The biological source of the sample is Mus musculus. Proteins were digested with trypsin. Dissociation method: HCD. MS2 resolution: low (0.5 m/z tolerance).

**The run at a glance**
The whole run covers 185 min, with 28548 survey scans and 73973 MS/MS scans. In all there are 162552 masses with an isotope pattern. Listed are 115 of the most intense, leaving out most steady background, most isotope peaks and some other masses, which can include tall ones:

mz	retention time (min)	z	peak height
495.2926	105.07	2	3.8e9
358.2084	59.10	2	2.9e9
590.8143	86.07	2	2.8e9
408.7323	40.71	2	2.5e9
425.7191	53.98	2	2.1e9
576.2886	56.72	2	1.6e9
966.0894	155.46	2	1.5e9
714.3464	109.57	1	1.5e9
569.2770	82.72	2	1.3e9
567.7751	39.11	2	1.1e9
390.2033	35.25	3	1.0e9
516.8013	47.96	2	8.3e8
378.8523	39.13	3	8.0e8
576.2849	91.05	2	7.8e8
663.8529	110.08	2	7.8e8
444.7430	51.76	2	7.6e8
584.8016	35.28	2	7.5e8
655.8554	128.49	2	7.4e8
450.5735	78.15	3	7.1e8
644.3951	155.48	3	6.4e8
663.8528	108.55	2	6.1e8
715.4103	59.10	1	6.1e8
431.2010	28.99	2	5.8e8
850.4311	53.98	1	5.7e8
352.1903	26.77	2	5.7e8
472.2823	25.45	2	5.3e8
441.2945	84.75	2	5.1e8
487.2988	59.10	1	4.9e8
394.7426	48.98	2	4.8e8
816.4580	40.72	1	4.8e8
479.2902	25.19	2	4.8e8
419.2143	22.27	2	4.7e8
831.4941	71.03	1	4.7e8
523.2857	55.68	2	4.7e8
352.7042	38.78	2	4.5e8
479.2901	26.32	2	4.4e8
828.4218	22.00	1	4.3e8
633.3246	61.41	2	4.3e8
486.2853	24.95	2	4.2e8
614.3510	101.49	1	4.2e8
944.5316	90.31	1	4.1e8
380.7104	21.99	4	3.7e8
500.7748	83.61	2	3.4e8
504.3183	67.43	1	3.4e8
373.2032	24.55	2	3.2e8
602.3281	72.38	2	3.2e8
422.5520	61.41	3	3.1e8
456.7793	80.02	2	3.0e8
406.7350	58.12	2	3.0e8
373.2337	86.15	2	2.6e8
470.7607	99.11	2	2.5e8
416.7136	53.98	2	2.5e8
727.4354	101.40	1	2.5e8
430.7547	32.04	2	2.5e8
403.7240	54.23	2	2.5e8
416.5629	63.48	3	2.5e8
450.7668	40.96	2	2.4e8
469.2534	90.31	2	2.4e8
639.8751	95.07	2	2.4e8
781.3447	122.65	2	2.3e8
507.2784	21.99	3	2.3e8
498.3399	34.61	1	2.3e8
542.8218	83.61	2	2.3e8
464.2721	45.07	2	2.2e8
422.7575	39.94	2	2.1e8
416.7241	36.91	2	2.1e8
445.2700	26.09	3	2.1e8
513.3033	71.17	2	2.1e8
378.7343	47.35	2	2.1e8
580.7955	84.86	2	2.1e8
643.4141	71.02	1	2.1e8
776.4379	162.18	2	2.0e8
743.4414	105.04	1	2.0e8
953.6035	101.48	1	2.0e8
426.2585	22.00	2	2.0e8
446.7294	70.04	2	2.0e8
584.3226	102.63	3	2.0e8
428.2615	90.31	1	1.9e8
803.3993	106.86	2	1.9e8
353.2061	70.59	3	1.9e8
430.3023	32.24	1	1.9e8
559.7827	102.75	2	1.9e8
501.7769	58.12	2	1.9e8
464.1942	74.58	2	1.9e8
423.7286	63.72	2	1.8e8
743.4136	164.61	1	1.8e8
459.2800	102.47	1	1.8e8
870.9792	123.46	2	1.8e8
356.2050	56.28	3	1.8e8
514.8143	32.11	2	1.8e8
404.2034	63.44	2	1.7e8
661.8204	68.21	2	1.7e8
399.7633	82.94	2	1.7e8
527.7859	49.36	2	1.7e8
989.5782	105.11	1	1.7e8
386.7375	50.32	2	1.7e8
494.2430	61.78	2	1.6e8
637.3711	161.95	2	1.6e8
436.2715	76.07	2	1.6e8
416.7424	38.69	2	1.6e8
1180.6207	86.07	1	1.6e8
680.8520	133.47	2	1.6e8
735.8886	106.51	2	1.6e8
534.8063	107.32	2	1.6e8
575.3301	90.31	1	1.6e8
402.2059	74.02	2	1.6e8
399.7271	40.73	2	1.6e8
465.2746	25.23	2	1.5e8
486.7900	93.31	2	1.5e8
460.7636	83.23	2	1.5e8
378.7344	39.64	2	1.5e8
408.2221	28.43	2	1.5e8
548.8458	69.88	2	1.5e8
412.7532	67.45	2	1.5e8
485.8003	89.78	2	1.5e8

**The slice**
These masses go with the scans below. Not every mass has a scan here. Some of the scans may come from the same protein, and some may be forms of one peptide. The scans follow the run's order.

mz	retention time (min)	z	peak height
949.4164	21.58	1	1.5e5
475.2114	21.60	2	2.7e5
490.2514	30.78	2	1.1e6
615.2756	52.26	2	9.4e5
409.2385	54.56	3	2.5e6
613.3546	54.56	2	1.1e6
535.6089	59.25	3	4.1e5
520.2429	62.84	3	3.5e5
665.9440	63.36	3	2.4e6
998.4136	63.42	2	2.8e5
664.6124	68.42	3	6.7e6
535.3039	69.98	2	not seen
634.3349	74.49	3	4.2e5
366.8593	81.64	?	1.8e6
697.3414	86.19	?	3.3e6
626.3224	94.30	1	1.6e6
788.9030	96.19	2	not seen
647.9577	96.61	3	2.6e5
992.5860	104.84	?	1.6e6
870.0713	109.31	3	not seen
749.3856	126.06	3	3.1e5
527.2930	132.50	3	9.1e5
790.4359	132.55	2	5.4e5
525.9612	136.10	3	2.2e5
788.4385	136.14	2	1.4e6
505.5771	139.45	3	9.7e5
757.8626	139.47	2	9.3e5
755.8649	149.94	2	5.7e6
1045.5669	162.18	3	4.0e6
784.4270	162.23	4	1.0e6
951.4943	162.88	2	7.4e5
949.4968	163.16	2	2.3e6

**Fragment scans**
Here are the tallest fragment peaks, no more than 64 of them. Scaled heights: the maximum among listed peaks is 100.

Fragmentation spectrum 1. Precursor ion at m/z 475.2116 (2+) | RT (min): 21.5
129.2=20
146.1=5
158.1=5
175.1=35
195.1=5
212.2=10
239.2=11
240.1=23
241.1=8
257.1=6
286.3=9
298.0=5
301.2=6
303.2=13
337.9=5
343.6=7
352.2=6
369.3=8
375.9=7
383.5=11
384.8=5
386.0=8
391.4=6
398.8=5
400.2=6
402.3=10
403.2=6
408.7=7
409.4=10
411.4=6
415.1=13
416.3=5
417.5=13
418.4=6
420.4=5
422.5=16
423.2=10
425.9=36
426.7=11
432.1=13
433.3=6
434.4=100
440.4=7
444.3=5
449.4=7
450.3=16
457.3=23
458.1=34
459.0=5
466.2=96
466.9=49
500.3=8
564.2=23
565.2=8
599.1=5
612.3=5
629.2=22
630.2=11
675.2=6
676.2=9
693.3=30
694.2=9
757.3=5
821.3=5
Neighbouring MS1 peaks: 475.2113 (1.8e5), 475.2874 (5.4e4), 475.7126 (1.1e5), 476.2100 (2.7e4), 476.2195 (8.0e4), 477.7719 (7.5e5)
Best hit: QQENM(+15.99)QR, probability 0.99
Interpreted peaks: 466.2 = precursor-18(2+), 175.1 = y1, 693.3 = y5, 564.2 = y4, 240.1 = b2-17, 629.2 = b5-18, 450.3 = y3, 432.1 = y3-18, 303.2 = y2, 239.2 = b2-18, 402.3 = y6-18(2+), 694.2 = y5 isotope, 565.2 = y4 isotope, 369.3 = b3-17, 500.3 = b4, 386.0 = b3, 257.1 = b2, 675.2 = y5-18, 158.1 = y1-17, 757.3 = b6-18, 821.3 = y6

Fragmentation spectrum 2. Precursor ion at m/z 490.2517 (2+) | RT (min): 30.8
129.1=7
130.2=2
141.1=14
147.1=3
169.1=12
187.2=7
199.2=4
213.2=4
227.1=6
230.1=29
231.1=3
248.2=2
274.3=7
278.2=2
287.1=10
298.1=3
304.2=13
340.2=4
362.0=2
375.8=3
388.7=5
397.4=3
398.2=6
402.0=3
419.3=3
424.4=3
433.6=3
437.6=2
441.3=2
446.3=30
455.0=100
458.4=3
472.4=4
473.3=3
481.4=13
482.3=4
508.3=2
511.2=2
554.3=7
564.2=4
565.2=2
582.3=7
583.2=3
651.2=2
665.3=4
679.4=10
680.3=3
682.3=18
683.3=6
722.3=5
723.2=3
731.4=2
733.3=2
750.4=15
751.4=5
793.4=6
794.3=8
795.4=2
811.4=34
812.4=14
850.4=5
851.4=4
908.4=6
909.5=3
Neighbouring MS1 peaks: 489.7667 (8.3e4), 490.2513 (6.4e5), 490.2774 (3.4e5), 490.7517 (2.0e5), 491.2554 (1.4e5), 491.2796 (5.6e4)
Best hit: APEQRPAPN, probability 0.99
Protein: Parafibromin (Cdc73, Q8JZM7)
Interpreted peaks: 455.0 = y8(2+), 811.4 = y7, 230.1 = y2, 682.3 = y6, 750.4 = b7, 141.1 = a2, 812.4 = y7 isotope, 481.4 = precursor-18(2+), 169.1 = b2, 679.4 = b6, 794.3 = y7-17, 582.3 = b5, 793.4 = y7-18, 908.4 = y8, 683.3 = y6 isotope, 751.4 = b7 isotope, 665.3 = y6-17, 213.2 = y2-17, 564.2 = b5-18, 680.3 = b6 isotope, 583.2 = b5 isotope, 909.5 = y8 isotope, 298.1 = b3, 795.4 = y7-17 isotope, 733.3 = b7-17

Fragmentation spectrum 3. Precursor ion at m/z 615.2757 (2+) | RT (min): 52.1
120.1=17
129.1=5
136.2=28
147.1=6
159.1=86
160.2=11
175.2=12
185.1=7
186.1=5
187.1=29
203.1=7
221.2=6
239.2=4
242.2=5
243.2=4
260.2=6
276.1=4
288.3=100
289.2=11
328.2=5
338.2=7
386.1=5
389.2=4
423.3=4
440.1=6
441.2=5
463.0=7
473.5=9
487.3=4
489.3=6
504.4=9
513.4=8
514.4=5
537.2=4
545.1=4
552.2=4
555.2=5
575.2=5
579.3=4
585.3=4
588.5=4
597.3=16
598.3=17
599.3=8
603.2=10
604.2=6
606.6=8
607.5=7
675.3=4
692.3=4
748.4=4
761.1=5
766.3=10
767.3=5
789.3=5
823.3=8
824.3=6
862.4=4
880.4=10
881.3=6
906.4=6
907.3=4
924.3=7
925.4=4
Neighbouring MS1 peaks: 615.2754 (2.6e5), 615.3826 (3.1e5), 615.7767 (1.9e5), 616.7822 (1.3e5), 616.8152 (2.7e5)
Best hit: SVYSTHNYGTT, probability 0.99
Interpreted peaks: 159.1 = a2, 187.1 = b2, 136.2 = imm. Y, 120.1 = y1, 880.4 = y8, 513.4 = y9-18(2+), 203.1 = y2-18, 260.2 = y3-18, 881.3 = y8 isotope, 221.2 = y2, 555.2 = y5, 789.3 = b7, 423.3 = y4-18, 537.2 = y5-18, 862.4 = y8-18, 692.3 = y6

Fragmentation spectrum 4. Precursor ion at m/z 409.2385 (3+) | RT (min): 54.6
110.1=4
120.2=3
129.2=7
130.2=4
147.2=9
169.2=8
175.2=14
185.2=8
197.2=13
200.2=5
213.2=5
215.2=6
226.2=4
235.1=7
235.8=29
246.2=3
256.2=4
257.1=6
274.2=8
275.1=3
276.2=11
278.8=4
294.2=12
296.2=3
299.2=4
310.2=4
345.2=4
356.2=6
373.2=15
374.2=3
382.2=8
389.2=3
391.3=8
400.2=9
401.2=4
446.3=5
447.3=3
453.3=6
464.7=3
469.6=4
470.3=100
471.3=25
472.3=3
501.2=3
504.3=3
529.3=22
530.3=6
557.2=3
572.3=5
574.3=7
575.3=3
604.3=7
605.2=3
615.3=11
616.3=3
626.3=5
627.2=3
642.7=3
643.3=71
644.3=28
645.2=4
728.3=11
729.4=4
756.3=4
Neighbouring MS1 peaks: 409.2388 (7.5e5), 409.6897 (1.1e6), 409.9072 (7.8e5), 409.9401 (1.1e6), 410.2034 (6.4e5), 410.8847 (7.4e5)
Best hit: RAATENIPVVR, probability 0.99
Protein: Parafibromin (Cdc73, Q8JZM7)
Interpreted peaks: 470.3 = y4, 643.3 = b6, 235.8 = y4(2+), 644.3 = b6 isotope, 471.3 = y4 isotope, 529.3 = b5, 373.2 = y3, 175.2 = y1, 400.2 = b4, 382.2 = b4-18, 274.2 = y2, 530.3 = b5 isotope, 453.3 = y4-17, 356.2 = y3-17, 200.2 = a2, 299.2 = b3, 756.3 = b7, 374.2 = y3 isotope

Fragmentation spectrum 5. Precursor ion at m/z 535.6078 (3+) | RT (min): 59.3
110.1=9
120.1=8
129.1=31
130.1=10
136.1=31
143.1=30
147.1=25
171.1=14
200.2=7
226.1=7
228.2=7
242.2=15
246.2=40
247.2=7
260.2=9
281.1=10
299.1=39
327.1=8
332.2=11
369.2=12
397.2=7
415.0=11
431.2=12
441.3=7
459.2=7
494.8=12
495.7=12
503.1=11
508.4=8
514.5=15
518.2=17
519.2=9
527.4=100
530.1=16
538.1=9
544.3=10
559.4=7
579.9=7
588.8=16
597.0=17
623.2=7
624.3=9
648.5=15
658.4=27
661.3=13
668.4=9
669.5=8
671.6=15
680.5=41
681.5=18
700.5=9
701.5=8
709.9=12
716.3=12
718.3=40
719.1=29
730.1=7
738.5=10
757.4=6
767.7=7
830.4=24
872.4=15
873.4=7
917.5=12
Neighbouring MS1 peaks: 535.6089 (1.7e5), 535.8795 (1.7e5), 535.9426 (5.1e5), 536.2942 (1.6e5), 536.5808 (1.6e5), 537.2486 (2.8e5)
Best hit: KW(+3.99)QTM(+15.99)IEAHVDVK, probability 0.80 or something else, probability 0.20
Protein: Small ribosomal subunit protein eS1 (Rps3a, P97351), if the peptide is right
Interpreted peaks: 680.5 = b11(2+), 246.2 = y2, 299.1 = y5(2+), 129.1 = y1-18, 147.1 = y1, 668.4 = y6, 110.1 = imm. H, 623.2 = b10(2+), 228.2 = y2-18, 579.9 = y10(2+)

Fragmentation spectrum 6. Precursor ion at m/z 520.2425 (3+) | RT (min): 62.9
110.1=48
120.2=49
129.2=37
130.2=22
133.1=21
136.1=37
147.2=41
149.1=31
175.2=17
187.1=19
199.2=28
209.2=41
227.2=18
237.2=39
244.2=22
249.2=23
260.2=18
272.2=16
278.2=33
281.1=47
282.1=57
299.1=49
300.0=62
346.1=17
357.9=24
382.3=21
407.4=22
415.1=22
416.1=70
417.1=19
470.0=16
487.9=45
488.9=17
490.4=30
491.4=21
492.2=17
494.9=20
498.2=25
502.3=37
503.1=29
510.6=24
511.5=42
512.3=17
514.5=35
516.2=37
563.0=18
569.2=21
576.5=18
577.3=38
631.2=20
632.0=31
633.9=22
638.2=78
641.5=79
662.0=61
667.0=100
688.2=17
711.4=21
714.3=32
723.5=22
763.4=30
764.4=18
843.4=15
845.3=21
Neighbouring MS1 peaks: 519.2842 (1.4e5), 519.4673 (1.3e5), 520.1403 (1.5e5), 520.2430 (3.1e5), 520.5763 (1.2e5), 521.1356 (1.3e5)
Best hit: HVTC(+57.02)AFEHGLEMK, probability 0.99
Interpreted peaks: 641.5 = b11(2+), 662.0 = y11(2+), 282.1 = y7(3+), 120.2 = imm. F, 110.1 = imm. H, 147.2 = y1, 209.2 = a2, 237.2 = b2, 577.3 = y5, 129.2 = y1-18, 514.5 = precursor-18(3+), 278.2 = y2, 714.3 = y6, 498.2 = b4, 357.9 = y6(2+), 711.4 = y12(2+), 569.2 = b5, 260.2 = y2-18, 843.4 = y7

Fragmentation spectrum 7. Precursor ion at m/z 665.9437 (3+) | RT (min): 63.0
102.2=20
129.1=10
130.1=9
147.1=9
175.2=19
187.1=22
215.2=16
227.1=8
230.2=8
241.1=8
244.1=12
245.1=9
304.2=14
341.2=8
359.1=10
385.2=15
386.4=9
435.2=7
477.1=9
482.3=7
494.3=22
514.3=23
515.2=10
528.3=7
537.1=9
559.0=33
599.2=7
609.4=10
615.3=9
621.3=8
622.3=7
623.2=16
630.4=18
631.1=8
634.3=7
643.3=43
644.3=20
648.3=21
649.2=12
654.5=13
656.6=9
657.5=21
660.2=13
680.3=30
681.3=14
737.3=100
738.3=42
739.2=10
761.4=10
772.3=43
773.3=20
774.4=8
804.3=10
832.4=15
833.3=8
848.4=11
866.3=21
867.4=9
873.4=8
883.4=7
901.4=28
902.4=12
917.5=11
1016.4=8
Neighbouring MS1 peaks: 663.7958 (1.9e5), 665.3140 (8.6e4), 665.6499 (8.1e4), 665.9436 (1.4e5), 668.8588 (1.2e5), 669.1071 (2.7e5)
Best hit: RLDEEEEDNEGGEW(+3.99)ER, probability 0.90
Interpreted peaks: 737.3 = y6, 772.3 = b6, 643.3 = b5, 738.3 = y6 isotope, 680.3 = y5, 901.4 = b7, 514.3 = b4, 494.3 = y3, 866.3 = y7, 644.3 = b5 isotope, 773.3 = b6 isotope, 175.2 = y1, 630.4 = b10(2+), 623.2 = y4, 385.2 = b3, 304.2 = y2, 681.3 = y5 isotope, 660.2 = precursor-18(3+), 902.4 = b7 isotope, 515.2 = b4 isotope, 129.1 = a1, 615.3 = a5, 867.4 = y7 isotope, 873.4 = a7, 1016.4 = b8, 621.3 = b10-18(2+), 883.4 = b7-18

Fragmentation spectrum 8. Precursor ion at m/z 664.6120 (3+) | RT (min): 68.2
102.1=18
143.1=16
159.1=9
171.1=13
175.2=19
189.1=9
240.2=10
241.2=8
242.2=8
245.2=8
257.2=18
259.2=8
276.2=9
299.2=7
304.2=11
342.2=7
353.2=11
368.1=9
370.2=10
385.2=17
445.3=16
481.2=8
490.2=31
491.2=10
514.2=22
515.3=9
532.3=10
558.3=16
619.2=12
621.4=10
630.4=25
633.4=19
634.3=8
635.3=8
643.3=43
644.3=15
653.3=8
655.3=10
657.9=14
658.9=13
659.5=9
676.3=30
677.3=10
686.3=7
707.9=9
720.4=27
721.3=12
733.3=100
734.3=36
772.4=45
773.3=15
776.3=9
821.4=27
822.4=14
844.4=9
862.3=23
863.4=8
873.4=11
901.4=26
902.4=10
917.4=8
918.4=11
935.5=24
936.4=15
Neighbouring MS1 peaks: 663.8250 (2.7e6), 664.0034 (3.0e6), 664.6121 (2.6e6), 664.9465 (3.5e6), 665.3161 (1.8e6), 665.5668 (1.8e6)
Relative to scan 7, this peptide measures about 4.00 Da lighter. Recurring here: that scan's b3, b4, b5, b6, b7, b10(2+), y1 and y2. Moved by the same mass: scan 7's y3 to 490.2, y4 to 619.2, y5 to 676.3, y6 to 733.3, y7 to 862.3.
Best hit: RLDEEEEDNEGGEWER, probability 0.99
Interpreted peaks: 733.3 = y6, 772.4 = b6, 643.3 = b5, 734.3 = y6 isotope, 490.2 = y3, 676.3 = y5, 901.4 = b7, 630.4 = b10(2+), 862.3 = y7, 514.2 = b4, 175.2 = y1, 385.2 = b3, 773.3 = b6 isotope, 644.3 = b5 isotope, 619.2 = y4, 304.2 = y2, 918.4 = y15(2+), 873.4 = a7, 491.2 = y3 isotope, 902.4 = b7 isotope, 677.3 = y5 isotope, 621.4 = b10-18(2+), 844.4 = y7-18, 159.1 = imm. W, 368.1 = b3-17, 515.3 = b4 isotope, 242.2 = a2, 863.4 = y7 isotope

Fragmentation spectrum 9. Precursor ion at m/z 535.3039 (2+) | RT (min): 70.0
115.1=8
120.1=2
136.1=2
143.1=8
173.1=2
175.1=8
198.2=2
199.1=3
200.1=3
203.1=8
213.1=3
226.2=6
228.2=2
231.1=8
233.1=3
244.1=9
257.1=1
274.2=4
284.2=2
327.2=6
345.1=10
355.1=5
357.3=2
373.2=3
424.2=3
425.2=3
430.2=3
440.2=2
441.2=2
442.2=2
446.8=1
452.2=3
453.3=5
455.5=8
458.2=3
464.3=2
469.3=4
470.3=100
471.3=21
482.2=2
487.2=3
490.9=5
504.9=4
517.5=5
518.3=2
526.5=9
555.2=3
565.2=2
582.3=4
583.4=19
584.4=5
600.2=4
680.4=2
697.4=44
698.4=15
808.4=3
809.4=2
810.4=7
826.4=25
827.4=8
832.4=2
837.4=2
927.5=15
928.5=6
Relative to scan 4, the neutral mass is about 156.10 Da lighter. Recurring here: scan 4's y1, y2 and y4. Shifted by that mass: that scan's b3 to 143.1 (b2 here), b4 to 244.1 (b3 here), b6 to 487.2 (b5 here), b7 to 600.2 (b6 here).
Best hit: AATENIPVVR, probability 0.99
Protein: Parafibromin (Cdc73, Q8JZM7)
Interpreted peaks: 470.3 = y4, 697.4 = y6, 826.4 = y7, 471.3 = y4 isotope, 583.4 = y5, 927.5 = y8, 698.4 = y6 isotope, 345.1 = a4, 244.1 = b3, 526.5 = precursor-18(2+), 175.1 = y1, 455.5 = y8-18(2+), 143.1 = b2, 115.1 = a2, 827.4 = y7 isotope, 226.2 = b3-18, 928.5 = y8 isotope, 355.1 = b4-18, 584.4 = y5 isotope, 453.3 = y4-17, 469.3 = b5-18, 600.2 = b6, 582.3 = b6-18, 274.2 = y2, 487.2 = b5, 452.2 = y4-18, 464.3 = y8(2+)

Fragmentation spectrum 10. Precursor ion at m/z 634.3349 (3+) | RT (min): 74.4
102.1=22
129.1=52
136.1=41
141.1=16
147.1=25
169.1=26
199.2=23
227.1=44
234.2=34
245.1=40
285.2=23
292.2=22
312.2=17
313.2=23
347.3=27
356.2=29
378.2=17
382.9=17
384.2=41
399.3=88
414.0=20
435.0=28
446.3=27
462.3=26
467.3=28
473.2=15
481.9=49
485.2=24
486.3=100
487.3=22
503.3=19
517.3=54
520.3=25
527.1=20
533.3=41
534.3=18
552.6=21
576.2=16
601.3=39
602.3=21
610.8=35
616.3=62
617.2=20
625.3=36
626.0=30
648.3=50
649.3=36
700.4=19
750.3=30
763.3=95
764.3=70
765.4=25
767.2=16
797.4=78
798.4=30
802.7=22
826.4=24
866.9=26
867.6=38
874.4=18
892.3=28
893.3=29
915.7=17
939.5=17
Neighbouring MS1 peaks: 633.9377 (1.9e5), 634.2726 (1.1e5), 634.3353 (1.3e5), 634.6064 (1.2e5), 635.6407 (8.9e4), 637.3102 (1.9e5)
Against scan 2, this peptide measures about 921.49 Da heavier. The peaks in common include scan 2's b2 and b7. Moved by the same mass, divided by the ion's charge: that scan's y8(2+) to 915.7 (y17(2+) here).
Best hit: APEQRPAPN(+0.98)AAPVDPTLR, probability 0.95
Protein: Parafibromin (Cdc73, Q8JZM7)
Interpreted peaks: 486.3 = y4, 399.3 = y7(2+), 797.4 = y7, 517.3 = b10(2+), 481.9 = b9(2+), 601.3 = y5, 610.8 = y17(3+), 750.3 = b7, 798.4 = y7 isotope, 435.0 = y8(2+), 866.9 = y16(2+), 169.1 = b2, 487.3 = y4 isotope, 802.7 = y15(2+), 552.6 = b11(2+), 700.4 = y6, 939.5 = y9, 915.7 = y17(2+), 141.1 = a2, 576.2 = y11(2+)

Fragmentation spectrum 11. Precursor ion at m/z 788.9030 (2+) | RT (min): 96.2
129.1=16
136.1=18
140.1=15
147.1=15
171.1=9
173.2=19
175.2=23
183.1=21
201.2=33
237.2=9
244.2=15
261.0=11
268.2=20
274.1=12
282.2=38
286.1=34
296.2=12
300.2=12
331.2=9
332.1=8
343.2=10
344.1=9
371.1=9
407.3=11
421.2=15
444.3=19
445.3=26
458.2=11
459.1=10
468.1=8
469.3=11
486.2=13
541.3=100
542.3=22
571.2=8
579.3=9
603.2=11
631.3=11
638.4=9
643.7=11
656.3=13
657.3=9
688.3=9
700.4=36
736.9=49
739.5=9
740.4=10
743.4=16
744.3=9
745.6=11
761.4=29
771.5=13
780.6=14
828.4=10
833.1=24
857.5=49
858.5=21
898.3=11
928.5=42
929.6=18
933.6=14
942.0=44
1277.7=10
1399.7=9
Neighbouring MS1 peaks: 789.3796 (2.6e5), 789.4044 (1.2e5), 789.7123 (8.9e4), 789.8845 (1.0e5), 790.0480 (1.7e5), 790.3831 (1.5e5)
Best hit: VTVADYANSDPAVVR, probability 0.99
Interpreted peaks: 541.3 = y5, 857.5 = y8, 928.5 = y9, 282.2 = b3-18, 201.2 = b2, 175.2 = y1, 542.3 = y5 isotope, 858.5 = y8 isotope, 183.1 = b2-18, 444.3 = y4, 173.2 = a2, 136.1 = imm. Y, 929.6 = y9 isotope, 743.4 = y7, 486.2 = b5, 656.3 = y6, 274.1 = y2, 300.2 = b3, 458.2 = a5, 631.3 = b6-18, 343.2 = a4, 1277.7 = y12, 638.4 = y6-18, 744.3 = y7 isotope, 739.5 = y14(2+), 371.1 = b4

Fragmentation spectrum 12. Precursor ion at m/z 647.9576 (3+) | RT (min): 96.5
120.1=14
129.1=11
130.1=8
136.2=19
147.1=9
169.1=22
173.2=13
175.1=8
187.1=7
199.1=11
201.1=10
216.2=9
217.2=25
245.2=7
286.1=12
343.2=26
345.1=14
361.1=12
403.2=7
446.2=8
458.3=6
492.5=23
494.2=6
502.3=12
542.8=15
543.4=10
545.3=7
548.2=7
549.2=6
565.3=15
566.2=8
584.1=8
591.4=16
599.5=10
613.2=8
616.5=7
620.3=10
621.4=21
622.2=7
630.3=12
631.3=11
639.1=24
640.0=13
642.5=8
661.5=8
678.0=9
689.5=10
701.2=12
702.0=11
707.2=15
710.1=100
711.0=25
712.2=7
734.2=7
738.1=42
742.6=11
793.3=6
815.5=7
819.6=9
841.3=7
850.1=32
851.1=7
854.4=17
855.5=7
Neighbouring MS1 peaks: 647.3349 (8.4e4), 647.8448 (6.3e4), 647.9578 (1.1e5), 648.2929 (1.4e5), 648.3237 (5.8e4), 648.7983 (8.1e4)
Best hit: (+42.01)-SSSGYPPNQGAFSTEQSR, probability 0.99
Interpreted peaks: 710.1 = y13(2+), 343.2 = b4-18, 217.2 = b2, 621.4 = b6, 136.2 = imm. Y, 854.4 = y7, 707.2 = y6, 120.1 = imm. F, 502.3 = y4-17, 361.1 = b4, 286.1 = b3-18, 199.1 = b2-18, 620.3 = y5, 175.1 = y1, 661.5 = y12(2+), 622.2 = b6 isotope, 245.2 = y2-17, 855.5 = y7 isotope, 815.5 = b8-17

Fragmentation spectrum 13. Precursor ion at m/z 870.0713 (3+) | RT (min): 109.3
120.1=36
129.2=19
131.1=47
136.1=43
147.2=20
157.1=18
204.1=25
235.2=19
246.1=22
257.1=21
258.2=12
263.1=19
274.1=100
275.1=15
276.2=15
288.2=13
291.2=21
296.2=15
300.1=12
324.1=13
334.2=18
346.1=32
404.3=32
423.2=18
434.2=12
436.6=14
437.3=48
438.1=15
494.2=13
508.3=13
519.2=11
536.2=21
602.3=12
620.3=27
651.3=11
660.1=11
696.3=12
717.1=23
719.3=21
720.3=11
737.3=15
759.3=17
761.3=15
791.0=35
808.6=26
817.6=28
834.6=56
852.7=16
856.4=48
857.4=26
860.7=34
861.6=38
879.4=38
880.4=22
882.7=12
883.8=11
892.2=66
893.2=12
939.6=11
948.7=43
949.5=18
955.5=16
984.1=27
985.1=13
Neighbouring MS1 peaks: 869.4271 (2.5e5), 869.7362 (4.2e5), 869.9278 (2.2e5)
Best hit: no confident match

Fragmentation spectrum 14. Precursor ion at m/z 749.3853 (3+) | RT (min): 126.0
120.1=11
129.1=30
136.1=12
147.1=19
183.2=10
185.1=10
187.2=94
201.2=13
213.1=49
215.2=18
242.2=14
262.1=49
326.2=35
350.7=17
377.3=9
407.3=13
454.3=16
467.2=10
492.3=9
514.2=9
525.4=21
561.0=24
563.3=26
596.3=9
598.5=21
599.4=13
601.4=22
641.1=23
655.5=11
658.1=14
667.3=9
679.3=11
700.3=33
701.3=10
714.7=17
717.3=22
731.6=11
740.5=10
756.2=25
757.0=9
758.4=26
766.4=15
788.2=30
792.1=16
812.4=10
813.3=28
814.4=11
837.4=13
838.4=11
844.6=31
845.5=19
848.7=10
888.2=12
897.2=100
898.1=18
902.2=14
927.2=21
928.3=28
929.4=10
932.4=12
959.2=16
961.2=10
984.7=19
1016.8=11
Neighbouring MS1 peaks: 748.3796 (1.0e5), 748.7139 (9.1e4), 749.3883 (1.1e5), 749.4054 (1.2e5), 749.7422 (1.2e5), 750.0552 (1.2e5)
Best hit: PDIKPLAGQEAVVDLHADDSR, probability 0.99
Interpreted peaks: 897.2 = y17(2+), 213.1 = b2, 262.1 = y2, 326.2 = b3, 700.3 = y6, 813.3 = y7, 928.3 = y8, 563.3 = y5, 756.2 = y14(2+), 561.0 = b11(2+), 525.4 = b10(2+), 792.1 = y15(2+), 454.3 = b4, 407.3 = y7(2+), 814.4 = y7 isotope, 185.1 = a2, 929.4 = y8 isotope, 961.2 = y18(2+), 848.7 = y16(2+), 701.3 = y6 isotope, 514.2 = y9(2+), 492.3 = y4, 377.3 = y3

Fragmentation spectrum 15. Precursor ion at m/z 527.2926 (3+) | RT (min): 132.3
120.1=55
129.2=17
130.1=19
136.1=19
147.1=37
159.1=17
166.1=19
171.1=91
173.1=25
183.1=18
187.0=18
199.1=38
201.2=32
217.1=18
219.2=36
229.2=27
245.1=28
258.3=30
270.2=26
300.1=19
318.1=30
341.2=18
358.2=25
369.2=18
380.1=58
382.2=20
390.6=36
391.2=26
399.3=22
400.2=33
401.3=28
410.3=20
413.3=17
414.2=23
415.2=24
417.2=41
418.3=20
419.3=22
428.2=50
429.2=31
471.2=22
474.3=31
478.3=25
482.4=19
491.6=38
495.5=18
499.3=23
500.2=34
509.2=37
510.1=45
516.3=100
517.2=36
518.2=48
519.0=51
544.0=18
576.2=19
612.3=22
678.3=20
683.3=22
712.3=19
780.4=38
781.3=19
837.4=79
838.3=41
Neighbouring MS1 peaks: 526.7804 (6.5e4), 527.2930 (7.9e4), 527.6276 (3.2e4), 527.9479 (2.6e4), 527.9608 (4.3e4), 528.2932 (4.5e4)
Best hit: VVAVFVQGPAW(+3.99)QFK, probability 0.85 or something else, probability 0.15
Protein: Parafibromin (Cdc73, Q8JZM7)
Interpreted peaks: 516.3 = b5, 171.1 = a2, 837.4 = y7, 120.1 = imm. F, 838.3 = y7 isotope, 199.1 = b2, 780.4 = y6, 147.1 = y1, 517.2 = b5 isotope, 270.2 = b3, 683.3 = y5, 419.3 = y7(2+), 612.3 = y4, 781.3 = y6 isotope, 369.2 = b4

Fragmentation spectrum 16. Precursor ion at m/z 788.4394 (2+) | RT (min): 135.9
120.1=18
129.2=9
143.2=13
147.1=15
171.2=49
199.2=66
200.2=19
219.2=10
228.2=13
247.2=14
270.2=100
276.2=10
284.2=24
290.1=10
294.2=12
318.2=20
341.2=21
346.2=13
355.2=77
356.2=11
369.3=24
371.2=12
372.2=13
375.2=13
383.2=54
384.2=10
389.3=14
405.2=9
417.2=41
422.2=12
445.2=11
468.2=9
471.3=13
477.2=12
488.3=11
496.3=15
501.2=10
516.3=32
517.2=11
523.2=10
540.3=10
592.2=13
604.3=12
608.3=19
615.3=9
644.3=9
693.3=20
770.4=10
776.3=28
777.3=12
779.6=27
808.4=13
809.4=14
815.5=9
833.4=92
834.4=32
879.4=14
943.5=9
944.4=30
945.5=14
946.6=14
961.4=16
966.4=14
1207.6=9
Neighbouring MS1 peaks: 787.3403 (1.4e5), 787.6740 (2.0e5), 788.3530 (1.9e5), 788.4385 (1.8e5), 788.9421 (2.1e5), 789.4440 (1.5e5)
Relative to scan 15, this peptide measures about 3.99 Da lighter. Recurring here: scan 15's b2, b3, b4, b5 and y1. Moved by the same mass, divided by the ion's charge: that scan's y4 to 608.3, y6 to 776.3, y7 to 833.4, y7(2+) to 417.2.
Best hit: VVAVFVQGPAWQFK, probability 0.99
Protein: Parafibromin (Cdc73, Q8JZM7)
Interpreted peaks: 270.2 = b3, 833.4 = y7, 199.2 = b2, 171.2 = a2, 417.2 = y7(2+), 516.3 = b5, 834.4 = y7 isotope, 944.4 = y8-17, 776.3 = y6, 779.6 = precursor-18(2+), 369.3 = b4, 341.2 = a4, 608.3 = y4, 120.1 = imm. F, 961.4 = y8, 147.1 = y1, 945.5 = y8-17 isotope, 422.2 = y3, 777.3 = y6 isotope, 604.3 = y10(2+), 294.2 = y2, 488.3 = a5, 517.2 = b5 isotope, 276.2 = y2-18, 615.3 = b6, 405.2 = y3-17, 129.2 = y1-18, 1207.6 = y10

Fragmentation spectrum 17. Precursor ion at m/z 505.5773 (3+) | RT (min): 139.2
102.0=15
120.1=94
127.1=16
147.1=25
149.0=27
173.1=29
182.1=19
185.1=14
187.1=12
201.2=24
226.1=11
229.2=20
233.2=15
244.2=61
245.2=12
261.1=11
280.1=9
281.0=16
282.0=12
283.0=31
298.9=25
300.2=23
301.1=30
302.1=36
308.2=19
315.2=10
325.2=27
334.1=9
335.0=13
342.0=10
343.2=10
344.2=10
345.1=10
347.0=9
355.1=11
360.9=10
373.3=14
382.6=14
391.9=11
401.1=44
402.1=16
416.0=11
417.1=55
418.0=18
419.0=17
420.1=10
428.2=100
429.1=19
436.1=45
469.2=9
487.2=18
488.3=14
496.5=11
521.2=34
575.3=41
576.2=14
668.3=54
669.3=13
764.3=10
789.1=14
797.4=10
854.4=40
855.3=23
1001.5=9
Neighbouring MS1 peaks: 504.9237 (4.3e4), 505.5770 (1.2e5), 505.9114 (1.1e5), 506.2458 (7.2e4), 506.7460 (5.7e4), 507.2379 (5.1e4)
Best hit: GDEVIFGEFSW(+3.99)PK, probability 0.90
Protein: Parafibromin (Cdc73, Q8JZM7)
Interpreted peaks: 120.1 = imm. F, 244.2 = y2, 668.3 = y5, 401.1 = b4, 854.4 = y7, 302.1 = b3, 521.2 = y4, 173.1 = b2, 147.1 = y1, 855.3 = y7 isotope, 402.1 = b4 isotope, 669.3 = y5 isotope, 261.1 = y4(2+), 226.1 = y2-18, 797.4 = y6, 1001.5 = y8

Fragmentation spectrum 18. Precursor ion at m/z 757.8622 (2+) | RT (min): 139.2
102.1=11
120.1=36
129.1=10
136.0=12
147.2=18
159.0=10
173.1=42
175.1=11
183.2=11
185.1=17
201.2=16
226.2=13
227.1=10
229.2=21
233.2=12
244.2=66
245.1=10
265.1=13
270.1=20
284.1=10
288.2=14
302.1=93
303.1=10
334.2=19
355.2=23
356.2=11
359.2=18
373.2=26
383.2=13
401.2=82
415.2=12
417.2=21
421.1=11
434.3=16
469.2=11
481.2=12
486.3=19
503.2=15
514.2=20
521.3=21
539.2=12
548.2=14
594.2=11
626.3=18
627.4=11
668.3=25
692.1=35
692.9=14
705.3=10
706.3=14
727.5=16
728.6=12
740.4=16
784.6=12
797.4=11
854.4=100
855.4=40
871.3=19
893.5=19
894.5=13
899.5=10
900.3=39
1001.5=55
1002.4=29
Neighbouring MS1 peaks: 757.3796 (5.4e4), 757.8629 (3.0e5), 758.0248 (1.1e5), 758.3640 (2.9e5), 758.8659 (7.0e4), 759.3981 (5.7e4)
The same neutral mass as scan 17, in a different charge state and at about the same time. The peaks in common include scan 17's b4, y1, y2, y4, y5, y6, y7 and y8.
Best hit: GDEVIFGEFSW(+3.99)PK, probability 0.90
Protein: Parafibromin (Cdc73, Q8JZM7)
Interpreted peaks: 854.4 = y7, 302.1 = b3, 401.2 = b4, 244.2 = y2, 1001.5 = y8, 173.1 = b2, 855.4 = y7 isotope, 120.1 = imm. F, 1002.4 = y8 isotope, 373.2 = a4, 668.3 = y5, 521.3 = y4, 417.2 = y3-17, 514.2 = b5, 486.3 = a5, 147.2 = y1, 434.3 = y3, 503.2 = y4-18, 226.2 = y2-18, 383.2 = b4-18, 797.4 = y6, 284.1 = b3-18, 129.1 = y1-18

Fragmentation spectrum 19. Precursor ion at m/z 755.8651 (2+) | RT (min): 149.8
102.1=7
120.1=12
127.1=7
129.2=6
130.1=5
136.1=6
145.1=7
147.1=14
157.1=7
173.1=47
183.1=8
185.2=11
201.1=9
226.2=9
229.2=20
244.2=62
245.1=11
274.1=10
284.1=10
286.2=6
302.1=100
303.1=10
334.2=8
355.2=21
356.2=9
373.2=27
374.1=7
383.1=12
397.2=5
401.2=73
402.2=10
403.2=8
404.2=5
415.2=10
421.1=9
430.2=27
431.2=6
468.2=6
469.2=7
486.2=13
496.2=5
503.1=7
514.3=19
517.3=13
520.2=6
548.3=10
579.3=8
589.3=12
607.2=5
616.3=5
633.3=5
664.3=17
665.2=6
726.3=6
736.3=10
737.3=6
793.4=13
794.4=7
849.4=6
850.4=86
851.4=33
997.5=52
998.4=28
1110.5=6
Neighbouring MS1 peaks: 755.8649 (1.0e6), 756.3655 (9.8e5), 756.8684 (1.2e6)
Against scan 18, this peptide measures about 3.99 Da lighter. Shared peaks include that scan's b2, b3, b4, b5, y1 and y2. Shifted by that mass: scan 18's y3 to 430.2, y4 to 517.3, y5 to 664.3, y6 to 793.4, y7 to 850.4.
Best hit: GDEVIFGEFSWPK, probability 0.99
Protein: Parafibromin (Cdc73, Q8JZM7)
Interpreted peaks: 302.1 = b3, 850.4 = y7, 401.2 = b4, 244.2 = y2, 997.5 = y8, 173.1 = b2, 851.4 = y7 isotope, 998.4 = y8 isotope, 373.2 = a4, 430.2 = y3, 514.3 = b5, 664.3 = y5, 147.1 = y1, 517.3 = y4, 793.4 = y6, 120.1 = imm. F, 383.1 = b4-18, 274.1 = a3, 284.1 = b3-18, 402.2 = b4 isotope, 226.2 = y2-18, 145.1 = a2, 794.4 = y6 isotope, 431.2 = y3 isotope, 1110.5 = y9, 665.2 = y5 isotope, 129.2 = y1-18, 633.3 = a6, 496.2 = b5-18, 397.2 = y6(2+)

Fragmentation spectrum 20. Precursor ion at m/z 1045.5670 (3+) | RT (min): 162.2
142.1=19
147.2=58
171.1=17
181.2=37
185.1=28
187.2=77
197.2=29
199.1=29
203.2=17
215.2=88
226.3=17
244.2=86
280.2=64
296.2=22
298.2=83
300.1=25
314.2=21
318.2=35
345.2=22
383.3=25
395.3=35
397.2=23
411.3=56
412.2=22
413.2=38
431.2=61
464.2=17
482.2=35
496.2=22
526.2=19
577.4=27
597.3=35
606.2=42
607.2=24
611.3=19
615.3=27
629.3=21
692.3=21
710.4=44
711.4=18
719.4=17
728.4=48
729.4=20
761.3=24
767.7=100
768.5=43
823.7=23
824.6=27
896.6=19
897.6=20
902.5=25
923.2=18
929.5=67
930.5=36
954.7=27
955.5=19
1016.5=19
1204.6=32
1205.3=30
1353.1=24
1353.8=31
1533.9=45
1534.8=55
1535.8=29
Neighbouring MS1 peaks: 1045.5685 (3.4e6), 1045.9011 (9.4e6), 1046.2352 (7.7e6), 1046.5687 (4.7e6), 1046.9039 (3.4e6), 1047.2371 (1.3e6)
Best hit: ITTDPTVLATTLNM(+15.99)LPGLIHSPLIC(+57.02)TTPK, probability 0.99
Interpreted peaks: 767.7 = y14(2+), 215.2 = b2, 244.2 = y2, 298.2 = b3-18, 187.2 = a2, 929.5 = y8, 431.2 = b4, 147.2 = y1, 728.4 = b7, 1533.9 = y14, 710.4 = b7-18, 606.2 = y5, 413.2 = b4-18, 930.5 = y8 isotope, 1204.6 = y22(2+), 197.2 = b2-18, 577.4 = y10(2+), 954.7 = y17(2+), 902.5 = y25(3+), 1353.1 = y25(2+), 345.2 = y3, 629.3 = b6, 729.4 = b7 isotope, 897.6 = y16(2+), 611.3 = b6-18, 1016.5 = y9, 711.4 = b7-18 isotope, 719.4 = y6, 226.3 = y2-18

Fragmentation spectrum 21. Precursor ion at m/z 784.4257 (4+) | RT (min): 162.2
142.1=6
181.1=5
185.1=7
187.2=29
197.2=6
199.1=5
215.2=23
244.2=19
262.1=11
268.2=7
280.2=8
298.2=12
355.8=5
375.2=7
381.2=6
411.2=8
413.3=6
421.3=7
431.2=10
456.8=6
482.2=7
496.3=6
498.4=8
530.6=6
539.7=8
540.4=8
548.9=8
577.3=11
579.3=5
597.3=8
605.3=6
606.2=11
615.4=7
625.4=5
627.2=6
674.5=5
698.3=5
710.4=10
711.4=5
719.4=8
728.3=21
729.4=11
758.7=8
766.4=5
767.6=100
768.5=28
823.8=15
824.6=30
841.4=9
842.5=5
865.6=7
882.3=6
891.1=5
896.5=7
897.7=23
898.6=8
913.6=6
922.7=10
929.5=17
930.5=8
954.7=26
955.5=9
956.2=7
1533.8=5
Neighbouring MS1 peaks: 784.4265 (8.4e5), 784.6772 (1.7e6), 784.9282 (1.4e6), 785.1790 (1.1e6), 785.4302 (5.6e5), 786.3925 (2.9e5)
The same neutral mass as scan 20, at another charge and at about the same time. Recurring here: scan 20's y5, y6, y8, y10(2+), y14, y14(2+), y16(2+) and y17(2+).
Best hit: ITTDPTVLATTLNM(+15.99)LPGLIHSPLIC(+57.02)TTPK, probability 0.99
Interpreted peaks: 767.6 = y14(2+), 187.2 = a2, 954.7 = y17(2+), 897.7 = y16(2+), 215.2 = b2, 728.3 = b7, 244.2 = y2, 929.5 = y8, 823.8 = y15(2+), 298.2 = b3-18, 729.4 = b7 isotope, 606.2 = y5, 577.3 = y10(2+), 710.4 = b7-18, 431.2 = b4, 841.4 = b8, 930.5 = y8 isotope, 719.4 = y6, 197.2 = b2-18, 413.3 = b4-18, 842.5 = b8 isotope, 1533.8 = y14, 711.4 = b7-18 isotope

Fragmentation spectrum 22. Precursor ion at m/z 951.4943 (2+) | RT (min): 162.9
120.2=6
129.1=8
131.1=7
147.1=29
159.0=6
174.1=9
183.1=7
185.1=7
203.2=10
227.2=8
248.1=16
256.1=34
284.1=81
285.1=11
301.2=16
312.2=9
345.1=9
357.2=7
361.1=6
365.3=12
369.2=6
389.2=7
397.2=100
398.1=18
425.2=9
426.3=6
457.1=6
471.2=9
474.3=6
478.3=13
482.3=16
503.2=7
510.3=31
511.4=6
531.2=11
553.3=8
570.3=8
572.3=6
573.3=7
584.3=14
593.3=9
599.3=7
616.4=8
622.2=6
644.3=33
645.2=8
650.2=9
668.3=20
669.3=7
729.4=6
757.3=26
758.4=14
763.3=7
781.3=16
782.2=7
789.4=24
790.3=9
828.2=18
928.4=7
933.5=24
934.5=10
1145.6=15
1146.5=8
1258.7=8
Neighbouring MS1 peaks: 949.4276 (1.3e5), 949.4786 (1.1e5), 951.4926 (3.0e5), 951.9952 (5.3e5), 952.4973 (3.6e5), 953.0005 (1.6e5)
Best hit: GW(+3.99)PWLLPDGSPVDIFAK, probability 0.85 or something else, probability 0.15
Protein: Parafibromin (Cdc73, Q8JZM7)
Interpreted peaks: 644.3 = b5, 147.1 = y1, 757.3 = b6, 789.4 = y7, 933.5 = y9, 828.2 = y15(2+), 248.1 = b2, 1145.6 = y11, 758.4 = b6 isotope, 478.3 = y4, 365.3 = y3, 531.2 = b4, 934.5 = y9 isotope, 593.3 = y5, 345.1 = b3, 790.3 = y7 isotope, 129.1 = y1-18, 1258.7 = y12, 645.2 = b5 isotope, 1146.5 = y11 isotope, 616.4 = a5, 503.2 = a4, 573.3 = y11(2+), 159.0 = imm. W, 120.2 = imm. F, 729.4 = a6

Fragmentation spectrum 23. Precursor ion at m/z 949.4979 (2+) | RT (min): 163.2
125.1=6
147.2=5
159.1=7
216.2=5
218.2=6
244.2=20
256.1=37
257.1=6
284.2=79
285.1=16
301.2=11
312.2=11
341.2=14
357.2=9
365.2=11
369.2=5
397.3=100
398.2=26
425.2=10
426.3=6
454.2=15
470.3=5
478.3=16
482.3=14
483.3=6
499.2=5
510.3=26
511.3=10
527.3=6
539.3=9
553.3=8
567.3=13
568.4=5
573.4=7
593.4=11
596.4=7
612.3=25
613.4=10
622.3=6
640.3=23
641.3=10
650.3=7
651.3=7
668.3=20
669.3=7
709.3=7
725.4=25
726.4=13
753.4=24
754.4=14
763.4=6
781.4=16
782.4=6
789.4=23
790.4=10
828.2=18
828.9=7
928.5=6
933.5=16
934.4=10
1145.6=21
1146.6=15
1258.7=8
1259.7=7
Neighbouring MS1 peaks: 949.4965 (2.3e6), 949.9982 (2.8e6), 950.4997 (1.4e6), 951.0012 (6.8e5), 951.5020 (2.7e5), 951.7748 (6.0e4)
Against scan 22, this peptide measures about 3.99 Da lighter. Shared peaks include that scan's y4, y5, y7, y9, y11, y11(2+), y12 and y15(2+). Shifted by that mass: that scan's b2 to 244.2, b3 to 341.2, b4 to 527.3, b5 to 640.3, b6 to 753.4.
Best hit: GWPWLLPDGSPVDIFAK, probability 0.99
Protein: Parafibromin (Cdc73, Q8JZM7)
Interpreted peaks: 725.4 = a6, 612.3 = a5, 753.4 = b6, 789.4 = y7, 640.3 = b5, 1145.6 = y11, 244.2 = b2, 828.2 = y15(2+), 933.5 = y9, 478.3 = y4, 1146.6 = y11 isotope, 341.2 = b3, 754.4 = b6 isotope, 365.2 = y3, 593.4 = y5, 934.4 = y9 isotope, 790.4 = y7 isotope, 641.3 = b5 isotope, 1258.7 = y12, 1259.7 = y12 isotope, 159.1 = imm. W, 573.4 = y11(2+), 527.3 = b4, 218.2 = y2, 622.3 = b5-18, 147.2 = y1, 216.2 = a2, 499.2 = a4

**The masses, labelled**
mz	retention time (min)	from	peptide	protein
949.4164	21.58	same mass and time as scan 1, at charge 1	QQENM(+15.99)QR	-
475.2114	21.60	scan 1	QQENM(+15.99)QR	-
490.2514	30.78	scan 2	APEQRPAPN	Cdc73
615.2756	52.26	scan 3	SVYSTHNYGTT	-
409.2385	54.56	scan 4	RAATENIPVVR	Cdc73
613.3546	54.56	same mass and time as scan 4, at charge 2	RAATENIPVVR	Cdc73
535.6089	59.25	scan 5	KW(+3.99)QTM(+15.99)IEAHVDVK (uncertain)	Rps3a, if the peptide is right
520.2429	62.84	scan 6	HVTC(+57.02)AFEHGLEMK	-
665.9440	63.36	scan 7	RLDEEEEDNEGGEW(+3.99)ER	-
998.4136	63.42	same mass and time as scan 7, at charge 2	RLDEEEEDNEGGEW(+3.99)ER	-
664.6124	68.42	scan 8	RLDEEEEDNEGGEWER	-
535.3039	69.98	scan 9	AATENIPVVR	Cdc73
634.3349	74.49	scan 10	APEQRPAPN(+0.98)AAPVDPTLR	Cdc73
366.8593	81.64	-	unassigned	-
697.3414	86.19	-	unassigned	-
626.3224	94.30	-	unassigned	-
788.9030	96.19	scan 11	VTVADYANSDPAVVR	-
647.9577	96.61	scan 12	(+42.01)-SSSGYPPNQGAFSTEQSR	-
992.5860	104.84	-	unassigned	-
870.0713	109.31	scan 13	unassigned	-
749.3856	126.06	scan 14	PDIKPLAGQEAVVDLHADDSR	-
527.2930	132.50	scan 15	VVAVFVQGPAW(+3.99)QFK	Cdc73
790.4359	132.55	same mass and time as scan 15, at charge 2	VVAVFVQGPAW(+3.99)QFK	Cdc73
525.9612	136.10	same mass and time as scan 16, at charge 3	VVAVFVQGPAWQFK	Cdc73
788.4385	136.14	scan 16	VVAVFVQGPAWQFK	Cdc73
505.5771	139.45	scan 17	GDEVIFGEFSW(+3.99)PK	Cdc73
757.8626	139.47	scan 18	GDEVIFGEFSW(+3.99)PK	Cdc73
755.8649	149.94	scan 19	GDEVIFGEFSWPK	Cdc73
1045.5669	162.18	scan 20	ITTDPTVLATTLNM(+15.99)LPGLIHSPLIC(+57.02)TTPK	-
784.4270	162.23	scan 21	ITTDPTVLATTLNM(+15.99)LPGLIHSPLIC(+57.02)TTPK	-
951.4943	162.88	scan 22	GW(+3.99)PWLLPDGSPVDIFAK	Cdc73
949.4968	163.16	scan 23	GWPWLLPDGSPVDIFAK	Cdc73

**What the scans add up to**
- Scans 2, 4, 9, 10, 15, 16, 17, 18, 19, 22 and 23: 7 peptides of Parafibromin (Cdc73, Q8JZM7). These scans cover residues 22-34, 77-87, 264-281 and 442-472 of its 531 residues.